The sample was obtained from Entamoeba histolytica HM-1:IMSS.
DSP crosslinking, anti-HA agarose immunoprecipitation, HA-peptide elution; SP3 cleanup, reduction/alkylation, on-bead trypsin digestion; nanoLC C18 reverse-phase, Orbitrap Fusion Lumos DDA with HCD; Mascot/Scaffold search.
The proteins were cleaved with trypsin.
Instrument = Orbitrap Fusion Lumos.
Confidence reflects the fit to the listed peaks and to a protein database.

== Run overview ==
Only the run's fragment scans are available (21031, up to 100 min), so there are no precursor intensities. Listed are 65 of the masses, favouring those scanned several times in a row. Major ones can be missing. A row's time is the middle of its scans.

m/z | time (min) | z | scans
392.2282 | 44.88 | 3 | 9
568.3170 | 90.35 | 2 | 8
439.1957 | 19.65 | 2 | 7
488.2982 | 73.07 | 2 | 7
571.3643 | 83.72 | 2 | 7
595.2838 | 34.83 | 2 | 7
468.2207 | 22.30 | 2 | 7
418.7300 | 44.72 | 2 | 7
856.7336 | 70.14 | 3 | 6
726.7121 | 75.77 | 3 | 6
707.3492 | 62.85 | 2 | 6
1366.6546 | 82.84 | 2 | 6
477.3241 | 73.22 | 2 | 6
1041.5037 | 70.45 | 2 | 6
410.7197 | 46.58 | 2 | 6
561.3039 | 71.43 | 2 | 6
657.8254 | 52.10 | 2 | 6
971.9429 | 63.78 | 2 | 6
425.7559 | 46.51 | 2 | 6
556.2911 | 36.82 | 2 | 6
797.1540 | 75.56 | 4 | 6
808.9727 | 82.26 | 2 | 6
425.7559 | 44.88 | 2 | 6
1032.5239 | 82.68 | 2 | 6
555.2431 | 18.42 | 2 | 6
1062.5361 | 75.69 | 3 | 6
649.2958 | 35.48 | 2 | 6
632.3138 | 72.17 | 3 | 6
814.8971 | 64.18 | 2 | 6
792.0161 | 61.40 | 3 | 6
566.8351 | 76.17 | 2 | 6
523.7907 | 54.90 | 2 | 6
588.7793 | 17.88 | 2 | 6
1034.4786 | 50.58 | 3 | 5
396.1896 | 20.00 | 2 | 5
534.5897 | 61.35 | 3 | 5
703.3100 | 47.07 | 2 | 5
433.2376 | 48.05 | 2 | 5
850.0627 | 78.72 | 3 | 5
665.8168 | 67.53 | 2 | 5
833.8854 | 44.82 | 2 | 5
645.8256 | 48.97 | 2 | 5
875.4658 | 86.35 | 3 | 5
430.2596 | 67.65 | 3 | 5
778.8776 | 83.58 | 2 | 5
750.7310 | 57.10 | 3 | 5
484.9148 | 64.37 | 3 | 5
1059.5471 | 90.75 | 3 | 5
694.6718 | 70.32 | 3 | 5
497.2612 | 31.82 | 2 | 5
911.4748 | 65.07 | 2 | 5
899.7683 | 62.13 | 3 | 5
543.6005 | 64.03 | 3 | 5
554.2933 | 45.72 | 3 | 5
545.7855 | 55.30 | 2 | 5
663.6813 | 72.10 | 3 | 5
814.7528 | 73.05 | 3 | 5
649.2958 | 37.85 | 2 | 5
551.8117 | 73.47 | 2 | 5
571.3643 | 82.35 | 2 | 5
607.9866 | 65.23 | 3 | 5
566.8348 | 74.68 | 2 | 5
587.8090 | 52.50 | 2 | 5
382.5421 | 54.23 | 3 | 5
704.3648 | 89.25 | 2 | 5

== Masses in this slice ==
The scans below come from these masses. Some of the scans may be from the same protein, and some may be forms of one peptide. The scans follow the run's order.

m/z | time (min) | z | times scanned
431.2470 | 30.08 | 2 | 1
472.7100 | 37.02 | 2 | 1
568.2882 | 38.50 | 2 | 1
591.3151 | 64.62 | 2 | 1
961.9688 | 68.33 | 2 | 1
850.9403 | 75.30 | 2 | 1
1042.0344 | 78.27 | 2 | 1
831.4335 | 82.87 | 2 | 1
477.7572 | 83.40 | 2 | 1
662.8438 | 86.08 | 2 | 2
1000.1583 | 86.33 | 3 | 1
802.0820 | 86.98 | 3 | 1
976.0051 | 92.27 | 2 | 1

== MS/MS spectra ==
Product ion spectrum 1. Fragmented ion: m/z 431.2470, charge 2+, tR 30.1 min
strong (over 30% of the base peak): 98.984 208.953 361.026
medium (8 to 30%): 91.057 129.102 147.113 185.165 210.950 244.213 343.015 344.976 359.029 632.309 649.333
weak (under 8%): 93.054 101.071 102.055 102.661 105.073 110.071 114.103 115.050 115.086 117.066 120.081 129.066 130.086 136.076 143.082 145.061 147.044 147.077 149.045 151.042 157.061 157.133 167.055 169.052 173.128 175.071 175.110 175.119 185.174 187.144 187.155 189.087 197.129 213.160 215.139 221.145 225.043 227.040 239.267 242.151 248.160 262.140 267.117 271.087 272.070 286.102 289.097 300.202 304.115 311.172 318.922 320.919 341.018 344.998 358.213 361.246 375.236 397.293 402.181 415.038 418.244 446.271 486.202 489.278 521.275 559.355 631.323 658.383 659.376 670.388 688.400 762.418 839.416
Suggested sequence: VIQC[Carbamidomethyl]ITK
Est. probability: 0.99
Peaks accounted for: y1 = 147.113, y2 = 248.160, y3 = 361.246, y4 = 521.275, y5 = 649.333, y6 = 762.418, b2 = 213.160, y1-H2O = 129.102, y1-NH3 = 130.086, y5-H2O = 631.323, y5-NH3 = 632.309, a2 = 185.165, immonium Q = 101.071
Further peaks fit a co-eluting peptide: SSELATVR, 2+, precursor 431.74. Ions: b2 = 175.071, y1 = 175.119, b3 = 304.115, y3 = 375.236, y4 = 446.271, y5 = 559.355, y6 = 688.400

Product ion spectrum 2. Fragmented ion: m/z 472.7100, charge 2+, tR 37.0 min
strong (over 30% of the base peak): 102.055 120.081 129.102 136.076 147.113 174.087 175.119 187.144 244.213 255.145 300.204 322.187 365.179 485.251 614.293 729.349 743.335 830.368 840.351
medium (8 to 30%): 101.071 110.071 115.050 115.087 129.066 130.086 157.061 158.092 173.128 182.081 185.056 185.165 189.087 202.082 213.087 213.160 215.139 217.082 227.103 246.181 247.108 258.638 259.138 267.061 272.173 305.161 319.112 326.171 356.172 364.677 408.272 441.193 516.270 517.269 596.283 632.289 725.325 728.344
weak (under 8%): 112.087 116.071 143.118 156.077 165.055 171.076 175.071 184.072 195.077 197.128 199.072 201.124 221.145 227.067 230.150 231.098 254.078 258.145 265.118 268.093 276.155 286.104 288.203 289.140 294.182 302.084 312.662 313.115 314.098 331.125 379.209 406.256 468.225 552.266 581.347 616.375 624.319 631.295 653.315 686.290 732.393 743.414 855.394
Suggested sequence: NSEEYFR
Est. probability: 0.99
Peaks accounted for: y1 = 175.119, y2 = 322.187, y3 = 485.251, y4 = 614.293, y5 = 743.335, y6 = 830.368, b2 = 202.082, b3 = 331.125, y1-NH3 = 158.092, y2-NH3 = 305.161, y3-NH3 = 468.225, y4-H2O = 596.283, y5-H2O = 725.325, b2-H2O = 184.072, b2-NH3 = 185.056, b3-H2O = 313.115, b3-NH3 = 314.098, a2 = 174.087, immonium E = 102.055, immonium R-NH3 = 112.087, immonium F = 120.081, immonium Y = 136.076

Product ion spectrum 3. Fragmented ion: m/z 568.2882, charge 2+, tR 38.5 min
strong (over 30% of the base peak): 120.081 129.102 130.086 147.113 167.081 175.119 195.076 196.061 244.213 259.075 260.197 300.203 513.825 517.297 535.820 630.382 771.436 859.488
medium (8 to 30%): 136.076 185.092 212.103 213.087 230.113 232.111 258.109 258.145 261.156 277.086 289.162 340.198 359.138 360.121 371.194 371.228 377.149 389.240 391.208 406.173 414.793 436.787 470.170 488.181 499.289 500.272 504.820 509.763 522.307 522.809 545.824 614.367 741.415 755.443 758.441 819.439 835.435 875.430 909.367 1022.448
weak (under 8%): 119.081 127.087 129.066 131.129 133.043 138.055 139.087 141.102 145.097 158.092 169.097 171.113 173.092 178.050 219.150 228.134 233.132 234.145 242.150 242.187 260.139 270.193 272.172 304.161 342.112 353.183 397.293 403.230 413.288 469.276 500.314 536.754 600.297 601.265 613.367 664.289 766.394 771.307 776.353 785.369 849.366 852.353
Suggested sequence: EM[Oxidation]TQLQELK
Est. probability: 0.99
Peaks accounted for: y1 = 147.113, y2 = 260.197, y3 = 389.240, y4 = 517.297, y5 = 630.382, y6 = 758.441, y7 = 859.488, b2 = 277.086, y1-H2O = 129.102, y1-NH3 = 130.086, y2-H2O = 242.187, y3-H2O = 371.228, y4-H2O = 499.289, y4-NH3 = 500.272, y6-NH3 = 741.415, b2-CH4SO = 213.087, b2-H2O = 259.075, b3-H2O = 360.121, b4-H2O = 488.181, b5-H2O = 601.265, int. LQE-H2O = 353.183, int. M[Oxidation]TQ-H2O = 359.138, int. LQE = 371.194, int. M[Oxidation]TQ = 377.149

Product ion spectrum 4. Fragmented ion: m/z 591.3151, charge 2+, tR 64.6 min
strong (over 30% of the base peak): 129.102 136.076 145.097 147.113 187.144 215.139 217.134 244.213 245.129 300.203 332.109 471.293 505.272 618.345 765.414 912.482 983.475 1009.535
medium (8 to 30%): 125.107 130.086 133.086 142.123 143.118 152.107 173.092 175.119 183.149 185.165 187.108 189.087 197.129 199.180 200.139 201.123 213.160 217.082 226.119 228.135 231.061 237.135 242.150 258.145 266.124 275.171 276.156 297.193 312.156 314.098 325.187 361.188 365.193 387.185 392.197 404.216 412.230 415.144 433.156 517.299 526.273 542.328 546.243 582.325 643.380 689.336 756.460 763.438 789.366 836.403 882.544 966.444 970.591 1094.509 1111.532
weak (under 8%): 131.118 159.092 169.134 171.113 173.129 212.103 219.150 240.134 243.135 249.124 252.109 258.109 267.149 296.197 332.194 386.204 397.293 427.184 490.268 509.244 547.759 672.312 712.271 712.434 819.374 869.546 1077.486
Suggested sequence: TAPFFTLQEK
Est. probability: 0.99
Peaks accounted for: y1 = 147.113, y2 = 276.156, y3 = 404.216, y4 = 517.299, y5 = 618.345, y6 = 765.414, y7 = 912.482, y8 = 1009.535, y8^2 = 505.272, b2 = 173.092, y1-H2O = 129.102, y1-NH3 = 130.086, y2-H2O = 258.145, y3-H2O = 386.204, y3-NH3 = 387.185, a2 = 145.097, a3 = 242.150, int. PFF = 392.197, int. FTLQ = 490.268
Further peaks fit a co-eluting peptide: LTDDTLQFFYNHQK, 3+, precursor 590.62. Ions: b2 = 215.139, y2 = 275.171, y3 = 412.230, y4 = 526.273, b5 = 546.243, y5 = 689.336, y6 = 836.403, y7 = 983.475, y8 = 1111.532

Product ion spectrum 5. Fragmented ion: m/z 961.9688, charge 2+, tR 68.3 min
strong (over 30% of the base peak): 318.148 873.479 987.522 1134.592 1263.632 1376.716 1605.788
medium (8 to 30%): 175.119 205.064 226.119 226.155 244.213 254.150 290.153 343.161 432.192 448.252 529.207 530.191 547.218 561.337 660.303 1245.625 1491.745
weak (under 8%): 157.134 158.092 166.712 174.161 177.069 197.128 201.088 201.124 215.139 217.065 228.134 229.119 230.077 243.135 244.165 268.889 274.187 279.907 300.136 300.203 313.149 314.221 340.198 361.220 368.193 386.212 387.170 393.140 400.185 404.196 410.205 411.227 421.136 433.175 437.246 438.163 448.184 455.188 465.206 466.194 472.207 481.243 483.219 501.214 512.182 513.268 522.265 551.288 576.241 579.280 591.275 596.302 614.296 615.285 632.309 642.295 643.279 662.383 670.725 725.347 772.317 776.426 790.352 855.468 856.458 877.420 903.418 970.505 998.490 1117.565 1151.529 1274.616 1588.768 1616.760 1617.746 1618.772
Suggested sequence: M[Oxidation]GINDIEFNPNTISSVR
Est. probability: 0.99
Peaks accounted for: y1 = 175.119, y2 = 274.187, y3 = 361.220, y4 = 448.252, y5 = 561.337, y6 = 662.383, y7 = 776.426, y8 = 873.479, y8^2 = 437.246, y9 = 987.522, y10 = 1134.592, y11 = 1263.632, y12 = 1376.716, y13 = 1491.745, y14 = 1605.788, b2 = 205.064, b3 = 318.148, b4 = 432.192, b5 = 547.218, b6 = 660.303, y1-NH3 = 158.092, y8-H2O = 855.468, y8-NH3 = 856.458, y10-NH3 = 1117.565, y11-H2O = 1245.625, y14-NH3 = 1588.768, b3-CH4SO = 254.150, b3-H2O = 300.136, b4-CH4SO = 368.193, b5-CH4SO = 483.219, b5-H2O = 529.207, b5-NH3 = 530.191, b6-CH4SO = 596.302, b6-H2O = 642.295, b6-NH3 = 643.279, b7-CH4SO = 725.347, b7-NH3 = 772.317, a2 = 177.069, a3 = 290.153, a4 = 404.196, a6 = 632.309, int. TI-H2O = 197.128, int. IS = 201.124, int. TI = 215.139, int. IN = 228.134, int. DI = 229.119, int. ND = 230.077, int. IE = 243.135, int. PNT = 313.149, int. IND = 343.161, int. GIND = 400.185, int. NDIE = 472.207, int. PNTIS = 513.268

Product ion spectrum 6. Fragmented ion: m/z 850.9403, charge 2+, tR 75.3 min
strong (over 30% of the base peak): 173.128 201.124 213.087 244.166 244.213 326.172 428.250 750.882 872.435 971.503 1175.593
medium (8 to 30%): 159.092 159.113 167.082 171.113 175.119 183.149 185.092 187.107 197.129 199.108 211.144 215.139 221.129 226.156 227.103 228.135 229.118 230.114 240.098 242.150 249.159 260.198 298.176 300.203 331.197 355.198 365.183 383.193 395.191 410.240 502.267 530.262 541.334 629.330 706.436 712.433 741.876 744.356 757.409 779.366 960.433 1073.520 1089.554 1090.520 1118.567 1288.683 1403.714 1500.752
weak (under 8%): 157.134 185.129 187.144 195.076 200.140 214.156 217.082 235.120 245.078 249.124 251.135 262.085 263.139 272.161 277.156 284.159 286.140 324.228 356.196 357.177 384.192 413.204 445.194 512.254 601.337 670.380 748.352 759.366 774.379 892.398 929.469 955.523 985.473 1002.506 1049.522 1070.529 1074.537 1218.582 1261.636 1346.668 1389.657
Suggested sequence: SIPDLGFVDSEIPSPK
Est. probability: 0.99
Peaks accounted for: y2 = 244.166, y3 = 331.197, y4 = 428.250, y5 = 541.334, y6 = 670.380, y7 = 757.409, y8 = 872.435, y9 = 971.503, y10 = 1118.567, y11 = 1175.593, y12 = 1288.683, y13 = 1403.714, y14 = 1500.752, y14^2 = 750.882, b2 = 201.124, b3 = 298.176, b4 = 413.204, y2-H2O = 226.156, y4-H2O = 410.240, y14-H2O^2 = 741.876, b4-H2O = 395.191, a2 = 173.128, int. PS-H2O = 167.082, int. LG = 171.113, int. IP-CO = 183.149, int. PS = 185.092, int. IP = 211.144, int. PD = 213.087, int. SE = 217.082, int. DL = 229.118, int. DLG = 286.140, int. IPD = 326.172, int. PDLG = 383.193, int. DSEI = 445.194, int. PDLGF = 530.262, int. PDLGFV = 629.330

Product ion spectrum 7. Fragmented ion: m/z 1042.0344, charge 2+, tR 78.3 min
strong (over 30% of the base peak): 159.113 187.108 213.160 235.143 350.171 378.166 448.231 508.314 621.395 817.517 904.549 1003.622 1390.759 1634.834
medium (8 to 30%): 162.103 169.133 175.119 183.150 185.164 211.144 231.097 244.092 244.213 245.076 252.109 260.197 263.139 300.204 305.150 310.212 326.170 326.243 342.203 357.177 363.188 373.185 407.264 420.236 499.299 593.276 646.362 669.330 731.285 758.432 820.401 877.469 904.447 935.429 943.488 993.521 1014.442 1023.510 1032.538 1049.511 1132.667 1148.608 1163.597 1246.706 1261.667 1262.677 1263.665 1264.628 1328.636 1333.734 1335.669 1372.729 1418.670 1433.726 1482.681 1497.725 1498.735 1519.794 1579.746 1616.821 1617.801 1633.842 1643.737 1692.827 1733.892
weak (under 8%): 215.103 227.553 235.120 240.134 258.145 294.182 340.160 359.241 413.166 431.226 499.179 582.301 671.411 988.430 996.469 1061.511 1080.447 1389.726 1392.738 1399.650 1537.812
Suggested sequence: SVYVDEGSNEVSPVITFLK
Est. probability: 0.99
Peaks accounted for: y2 = 260.197, y3 = 407.264, y4 = 508.314, y5 = 621.395, y7 = 817.517, y8 = 904.549, y9 = 1003.622, y10 = 1132.667, y11 = 1246.706, y12 = 1333.734, y13 = 1390.759, y14 = 1519.794, y15 = 1634.834, y16 = 1733.892, b2 = 187.108, b3 = 350.171, b10 = 1080.447, y15-H2O = 1616.821, y15-NH3 = 1617.801, b4-H2O = 431.226, a2 = 159.113, int. VI-CO = 185.164, int. VI = 213.160, int. VD = 215.103, int. VY-CO = 235.143, int. NE = 244.092, int. DE = 245.076, int. VY = 263.139, int. PVI = 310.212, int. YVD = 378.166, int. PVITFL = 671.411

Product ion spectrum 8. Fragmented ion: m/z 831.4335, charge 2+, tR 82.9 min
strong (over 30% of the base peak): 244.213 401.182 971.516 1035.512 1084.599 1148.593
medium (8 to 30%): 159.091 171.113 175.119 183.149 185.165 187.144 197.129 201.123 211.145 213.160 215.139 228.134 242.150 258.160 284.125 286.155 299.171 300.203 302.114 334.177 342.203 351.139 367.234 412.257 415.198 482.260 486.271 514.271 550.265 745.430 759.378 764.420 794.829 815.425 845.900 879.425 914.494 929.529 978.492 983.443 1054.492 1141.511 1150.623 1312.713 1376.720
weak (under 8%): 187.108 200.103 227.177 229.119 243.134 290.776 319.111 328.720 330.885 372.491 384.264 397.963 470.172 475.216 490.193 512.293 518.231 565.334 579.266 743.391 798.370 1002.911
Suggested sequence: VWDILGVESLEVM[Oxidation]R
Est. probability: 0.99
Peaks accounted for: y1 = 175.119, y4 = 550.265, y7 = 879.425, y8 = 978.492, y9 = 1035.512, y10 = 1148.593, y12 = 1376.720, b2 = 286.155, b3 = 401.182, b4 = 514.271, y7-CH4SO = 815.425, y8-CH4SO = 914.494, y9-CH4SO = 971.516, y10-CH4SO = 1084.599, y12-CH4SO = 1312.713, a2 = 258.160, a4 = 486.271, int. DIL = 342.203, int. WDI = 415.198, immonium W = 159.091
Further peaks fit a co-eluting peptide: QAVIIGYFSDASVSAGQNSDATYK, 3+, precursor 831.40. Ions: b2 = 200.103, b3 = 299.171, b4 = 412.257, y4 = 482.260, b7 = 745.430, y9 = 983.443, y11 = 1141.511

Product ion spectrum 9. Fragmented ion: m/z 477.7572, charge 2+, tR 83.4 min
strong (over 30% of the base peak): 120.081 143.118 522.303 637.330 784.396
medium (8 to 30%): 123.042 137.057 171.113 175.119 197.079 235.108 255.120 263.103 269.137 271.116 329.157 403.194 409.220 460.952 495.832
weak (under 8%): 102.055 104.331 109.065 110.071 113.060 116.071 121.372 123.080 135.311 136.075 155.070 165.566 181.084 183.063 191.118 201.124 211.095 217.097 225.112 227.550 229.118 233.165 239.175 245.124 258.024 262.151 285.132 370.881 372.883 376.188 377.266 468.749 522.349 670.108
Suggested sequence: GLFDLFSR
Est. probability: 0.99
Peaks accounted for: y1 = 175.119, y2 = 262.151, y3 = 409.220, y4 = 522.303, y5 = 637.330, y6 = 784.396, b2 = 171.113, y2-NH3 = 245.124, a2 = 143.118, prec-H2O^2 = 468.749, int. DL-CO = 201.124, int. FS-H2O = 217.097, int. DL = 229.118, int. FS = 235.108, int. FD = 263.103, int. LFD = 376.188, immonium F = 120.081

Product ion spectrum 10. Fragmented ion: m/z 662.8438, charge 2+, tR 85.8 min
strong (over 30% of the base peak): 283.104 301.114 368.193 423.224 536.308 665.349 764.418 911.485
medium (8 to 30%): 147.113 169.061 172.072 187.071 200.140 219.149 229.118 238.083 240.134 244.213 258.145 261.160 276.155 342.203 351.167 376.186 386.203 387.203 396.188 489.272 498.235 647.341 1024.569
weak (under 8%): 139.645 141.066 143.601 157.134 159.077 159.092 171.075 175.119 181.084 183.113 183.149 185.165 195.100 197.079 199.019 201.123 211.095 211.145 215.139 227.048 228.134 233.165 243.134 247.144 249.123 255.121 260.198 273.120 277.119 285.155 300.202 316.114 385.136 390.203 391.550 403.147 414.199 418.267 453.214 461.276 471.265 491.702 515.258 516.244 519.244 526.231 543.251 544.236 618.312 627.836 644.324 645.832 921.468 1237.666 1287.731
Suggested sequence: EGNLFVELFEK
Est. probability: 0.99
Peaks accounted for: y1 = 147.113, y2 = 276.155, y3 = 423.224, y4 = 536.308, y5 = 665.349, y6 = 764.418, y7 = 911.485, y8 = 1024.569, b2 = 187.071, b3 = 301.114, b4 = 414.199, y2-H2O = 258.145, y5-H2O = 647.341, b2-H2O = 169.061, b3-H2O = 283.104, b4-H2O = 396.188, b5-H2O = 543.251, b5-NH3 = 544.236, a2 = 159.077, a3 = 273.120, a4 = 386.203, int. GN = 172.072, int. NL-CO = 200.140, int. VE-CO = 201.123, int. EL-CO = 215.139, int. FV-CO = 219.149, int. NL = 228.134, int. VE = 229.118, int. LF-CO = 233.165, int. EL = 243.134, int. FV = 247.144, int. FE-CO = 249.123, int. LF = 261.160, int. FE = 277.119, int. GNL = 285.155, int. VEL = 342.203, int. FVE = 376.186, int. ELF = 390.203, int. LFVE = 489.272, int. ELFE = 519.244

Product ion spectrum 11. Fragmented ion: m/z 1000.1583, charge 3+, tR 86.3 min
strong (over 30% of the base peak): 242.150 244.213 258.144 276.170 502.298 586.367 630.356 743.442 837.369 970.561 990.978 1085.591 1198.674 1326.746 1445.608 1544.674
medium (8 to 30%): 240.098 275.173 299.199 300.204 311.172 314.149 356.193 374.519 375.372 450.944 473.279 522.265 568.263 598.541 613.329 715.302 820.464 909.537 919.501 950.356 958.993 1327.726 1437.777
Suggested sequence: FKPSFSM[Oxidation]GPDDYGVQQLDNLLQNLQK
Est. probability: 0.90
Peaks accounted for: y2 = 275.173, y4 = 502.298, y5 = 630.356, y6 = 743.442, y8 = 970.561, y9 = 1085.591, y10 = 1198.674, y11 = 1326.746, b2 = 276.170, b13 = 1445.608, b14 = 1544.674, y2-NH3 = 258.144, y5-NH3 = 613.329, y12-NH3 = 1437.777, b3-NH3 = 356.193, int. QL = 242.150

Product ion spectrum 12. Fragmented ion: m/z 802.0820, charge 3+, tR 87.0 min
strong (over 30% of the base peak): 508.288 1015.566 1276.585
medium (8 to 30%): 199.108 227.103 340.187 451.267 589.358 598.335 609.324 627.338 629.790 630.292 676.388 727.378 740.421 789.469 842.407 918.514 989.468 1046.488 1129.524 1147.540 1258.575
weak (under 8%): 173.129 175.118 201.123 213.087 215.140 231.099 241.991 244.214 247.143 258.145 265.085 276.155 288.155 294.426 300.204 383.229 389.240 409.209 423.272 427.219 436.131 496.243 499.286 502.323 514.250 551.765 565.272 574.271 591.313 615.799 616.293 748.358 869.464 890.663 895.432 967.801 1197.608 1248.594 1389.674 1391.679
Suggested sequence: SLLHFEDFGTEIPELSSIIEK
Est. probability: 0.99
Peaks accounted for: y2 = 276.155, y3 = 389.240, y4 = 502.323, y5 = 589.358, y6 = 676.388, y7 = 789.469, y8 = 918.514, y9 = 1015.566, y9^2 = 508.288, b2 = 201.123, b4 = 451.267, b5 = 598.335, b6 = 727.378, b7 = 842.407, b8 = 989.468, b9 = 1046.488, b10 = 1147.540, b10^2 = 574.271, b11 = 1276.585, b12 = 1389.674, y2-H2O = 258.145, y9-H2O^2 = 499.286, y16-NH3^2 = 895.432, b10-H2O = 1129.524, b10-H2O^2 = 565.272, b11-H2O = 1258.575, b11-H2O^2 = 629.790, a2 = 173.129, a4 = 423.272, a11 = 1248.594, int. PE-CO = 199.108, int. TE-H2O = 213.087, int. PE = 227.103, int. TE = 231.099, int. LSS = 288.155, int. EIP = 340.187, int. PELS = 427.219, int. PELSS = 514.250, int. PELSSI = 627.338, b11-H2O^2 M+1 = 630.292

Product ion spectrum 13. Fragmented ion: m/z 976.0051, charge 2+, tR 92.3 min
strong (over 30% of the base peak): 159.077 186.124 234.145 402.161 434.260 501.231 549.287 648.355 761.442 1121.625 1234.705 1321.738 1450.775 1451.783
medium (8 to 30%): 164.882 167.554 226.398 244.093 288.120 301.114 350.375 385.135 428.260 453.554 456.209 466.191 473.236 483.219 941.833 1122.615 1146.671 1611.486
Suggested sequence: TGENVESIFNVLVDSISK
Est. probability: 0.99
Peaks accounted for: y2 = 234.145, y4 = 434.260, y5 = 549.287, y6 = 648.355, y7 = 761.442, y10 = 1121.625, y11 = 1234.705, y12 = 1321.738, y13 = 1450.775, b2 = 159.077, b3 = 288.120, b4 = 402.161, b5 = 501.231, b4-NH3 = 385.135, b5-H2O = 483.219, a5 = 473.236, int. EN = 244.093, int. GEN = 301.114, y13 M+1 = 1451.783

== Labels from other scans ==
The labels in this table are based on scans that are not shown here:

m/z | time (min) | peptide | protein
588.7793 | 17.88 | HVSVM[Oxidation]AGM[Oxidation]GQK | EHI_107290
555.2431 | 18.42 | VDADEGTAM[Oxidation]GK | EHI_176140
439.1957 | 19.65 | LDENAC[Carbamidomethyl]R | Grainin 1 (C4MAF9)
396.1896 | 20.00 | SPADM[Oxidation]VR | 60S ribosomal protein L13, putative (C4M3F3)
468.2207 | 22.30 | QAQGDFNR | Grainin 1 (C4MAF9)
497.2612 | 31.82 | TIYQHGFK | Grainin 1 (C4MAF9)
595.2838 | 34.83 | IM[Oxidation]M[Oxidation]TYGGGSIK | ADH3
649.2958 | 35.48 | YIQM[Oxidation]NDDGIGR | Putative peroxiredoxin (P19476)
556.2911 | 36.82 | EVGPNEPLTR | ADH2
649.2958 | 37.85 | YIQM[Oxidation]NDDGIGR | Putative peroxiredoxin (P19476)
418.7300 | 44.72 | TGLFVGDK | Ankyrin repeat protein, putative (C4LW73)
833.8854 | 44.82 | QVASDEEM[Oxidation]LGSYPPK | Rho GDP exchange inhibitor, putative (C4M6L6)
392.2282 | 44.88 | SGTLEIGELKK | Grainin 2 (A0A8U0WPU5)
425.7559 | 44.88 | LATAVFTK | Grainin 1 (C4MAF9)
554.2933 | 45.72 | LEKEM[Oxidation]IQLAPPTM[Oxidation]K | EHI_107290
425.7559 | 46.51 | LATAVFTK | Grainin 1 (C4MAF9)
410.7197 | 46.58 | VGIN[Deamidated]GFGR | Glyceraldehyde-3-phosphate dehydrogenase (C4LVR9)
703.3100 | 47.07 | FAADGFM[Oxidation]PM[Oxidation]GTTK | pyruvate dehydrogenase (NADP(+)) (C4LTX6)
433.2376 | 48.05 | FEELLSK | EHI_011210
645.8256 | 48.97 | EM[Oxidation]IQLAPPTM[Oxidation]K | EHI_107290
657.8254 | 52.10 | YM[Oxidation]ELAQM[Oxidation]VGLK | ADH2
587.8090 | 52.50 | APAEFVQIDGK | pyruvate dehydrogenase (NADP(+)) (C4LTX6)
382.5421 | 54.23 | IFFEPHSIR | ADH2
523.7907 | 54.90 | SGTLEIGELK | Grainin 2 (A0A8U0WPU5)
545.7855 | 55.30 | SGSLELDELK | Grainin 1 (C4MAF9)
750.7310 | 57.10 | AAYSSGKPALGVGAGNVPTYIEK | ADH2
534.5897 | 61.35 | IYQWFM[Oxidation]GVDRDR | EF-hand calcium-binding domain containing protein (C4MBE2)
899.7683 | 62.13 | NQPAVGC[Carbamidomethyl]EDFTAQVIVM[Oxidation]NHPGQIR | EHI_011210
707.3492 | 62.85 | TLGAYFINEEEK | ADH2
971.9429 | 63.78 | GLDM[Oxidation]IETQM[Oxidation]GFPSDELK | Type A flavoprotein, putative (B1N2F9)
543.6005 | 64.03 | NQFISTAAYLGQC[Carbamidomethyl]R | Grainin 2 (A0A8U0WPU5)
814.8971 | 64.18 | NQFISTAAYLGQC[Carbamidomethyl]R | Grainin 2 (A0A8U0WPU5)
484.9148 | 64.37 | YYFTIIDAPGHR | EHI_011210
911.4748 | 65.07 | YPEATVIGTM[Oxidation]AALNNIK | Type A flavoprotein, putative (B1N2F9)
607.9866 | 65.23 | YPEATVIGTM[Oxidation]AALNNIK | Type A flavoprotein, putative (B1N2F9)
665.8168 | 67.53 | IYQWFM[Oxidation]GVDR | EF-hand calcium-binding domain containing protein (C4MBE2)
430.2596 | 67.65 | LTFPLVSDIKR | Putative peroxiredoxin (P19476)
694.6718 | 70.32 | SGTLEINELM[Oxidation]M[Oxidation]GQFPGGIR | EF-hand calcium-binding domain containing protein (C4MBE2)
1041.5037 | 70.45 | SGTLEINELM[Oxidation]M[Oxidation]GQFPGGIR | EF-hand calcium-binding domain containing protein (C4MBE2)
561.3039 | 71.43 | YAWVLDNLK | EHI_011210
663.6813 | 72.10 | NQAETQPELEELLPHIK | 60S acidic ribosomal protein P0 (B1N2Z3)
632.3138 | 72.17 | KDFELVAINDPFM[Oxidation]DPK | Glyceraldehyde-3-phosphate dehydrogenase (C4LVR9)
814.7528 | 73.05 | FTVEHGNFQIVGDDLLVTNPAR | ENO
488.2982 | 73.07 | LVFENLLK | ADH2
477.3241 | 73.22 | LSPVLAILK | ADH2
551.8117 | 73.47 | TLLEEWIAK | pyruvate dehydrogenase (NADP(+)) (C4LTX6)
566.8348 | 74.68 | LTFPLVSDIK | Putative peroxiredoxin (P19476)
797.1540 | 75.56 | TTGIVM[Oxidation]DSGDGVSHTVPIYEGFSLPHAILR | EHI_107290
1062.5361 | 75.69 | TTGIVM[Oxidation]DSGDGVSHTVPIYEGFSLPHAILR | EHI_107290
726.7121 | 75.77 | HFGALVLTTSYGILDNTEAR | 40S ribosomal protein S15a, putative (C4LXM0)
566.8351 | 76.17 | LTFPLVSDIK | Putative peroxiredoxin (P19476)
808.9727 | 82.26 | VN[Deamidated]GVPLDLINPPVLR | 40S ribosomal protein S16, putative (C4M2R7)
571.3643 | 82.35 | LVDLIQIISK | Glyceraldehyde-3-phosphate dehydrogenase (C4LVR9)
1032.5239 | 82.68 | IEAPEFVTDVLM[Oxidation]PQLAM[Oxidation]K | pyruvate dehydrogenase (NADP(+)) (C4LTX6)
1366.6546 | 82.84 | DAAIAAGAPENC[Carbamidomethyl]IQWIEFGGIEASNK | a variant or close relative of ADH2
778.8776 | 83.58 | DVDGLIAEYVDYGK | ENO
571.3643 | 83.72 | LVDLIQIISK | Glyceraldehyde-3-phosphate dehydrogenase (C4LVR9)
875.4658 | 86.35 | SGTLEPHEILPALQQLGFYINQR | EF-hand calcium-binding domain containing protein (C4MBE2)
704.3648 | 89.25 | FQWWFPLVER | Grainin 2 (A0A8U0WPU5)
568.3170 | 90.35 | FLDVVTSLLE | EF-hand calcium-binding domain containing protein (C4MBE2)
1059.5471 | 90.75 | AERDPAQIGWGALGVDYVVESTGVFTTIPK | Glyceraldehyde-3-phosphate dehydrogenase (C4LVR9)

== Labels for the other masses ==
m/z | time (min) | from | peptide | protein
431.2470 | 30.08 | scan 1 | VIQC[Carbamidomethyl]ITK | Ras guanine nucleotide exchange factor glfB-like C-terminal domain-containing protein (C4LYD6)
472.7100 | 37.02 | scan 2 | NSEEYFR | Ras guanine nucleotide exchange factor glfB-like C-terminal domain-containing protein (C4LYD6)
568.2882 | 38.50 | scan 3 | EM[Oxidation]TQLQELK | Ras guanine nucleotide exchange factor glfB-like C-terminal domain-containing protein (C4LYD6)
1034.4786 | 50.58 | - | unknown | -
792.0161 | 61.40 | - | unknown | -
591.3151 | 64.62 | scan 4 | TAPFFTLQEK | non-specific serine/threonine protein kinase (C4M791)
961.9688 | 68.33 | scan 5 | M[Oxidation]GINDIEFNPNTISSVR | Ras guanine nucleotide exchange factor glfB-like C-terminal domain-containing protein (C4LYD6)
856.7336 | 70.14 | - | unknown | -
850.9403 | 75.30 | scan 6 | SIPDLGFVDSEIPSPK | non-specific serine/threonine protein kinase (C4M791)
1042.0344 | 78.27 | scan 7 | SVYVDEGSNEVSPVITFLK | Ras guanine nucleotide exchange factor glfB-like C-terminal domain-containing protein (C4LYD6)
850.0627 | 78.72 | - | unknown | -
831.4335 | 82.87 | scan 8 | VWDILGVESLEVM[Oxidation]R | non-specific serine/threonine protein kinase (C4M791)
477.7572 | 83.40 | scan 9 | GLFDLFSR | Ras guanine nucleotide exchange factor glfB-like C-terminal domain-containing protein (C4LYD6)
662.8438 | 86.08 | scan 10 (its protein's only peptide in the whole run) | EGNLFVELFEK | Calponin-homology (CH) domain-containing protein (C4M2V1) (rests on one peptide)
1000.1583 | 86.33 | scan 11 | FKPSFSM[Oxidation]GPDDYGVQQLDNLLQNLQK | non-specific serine/threonine protein kinase (C4M791)
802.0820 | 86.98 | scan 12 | SLLHFEDFGTEIPELSSIIEK | non-specific serine/threonine protein kinase (C4M791)
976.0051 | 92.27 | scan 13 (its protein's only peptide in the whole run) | TGENVESIFNVLVDSISK | Rab family GTPase (A0A8U0WPN9) (rests on one peptide)

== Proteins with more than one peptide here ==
- Scans 1, 2, 3, 5, 7 and 9: 6 peptides of Ras guanine nucleotide exchange factor glfB-like C-terminal domain-containing protein (EHI_007990, C4LYD6). These scans cover residues 14-21, 165-171, 208-226, 282-288 and 300-325 of its 353 residues.
- Scans 4, 6, 8, 11 and 12: 5 peptides of non-specific serine/threonine protein kinase (EHI_044190, C4M791). These scans cover residues 116-125, 878-893, 935-948, 1128-1148 and 1154-1179 of its 1301 residues.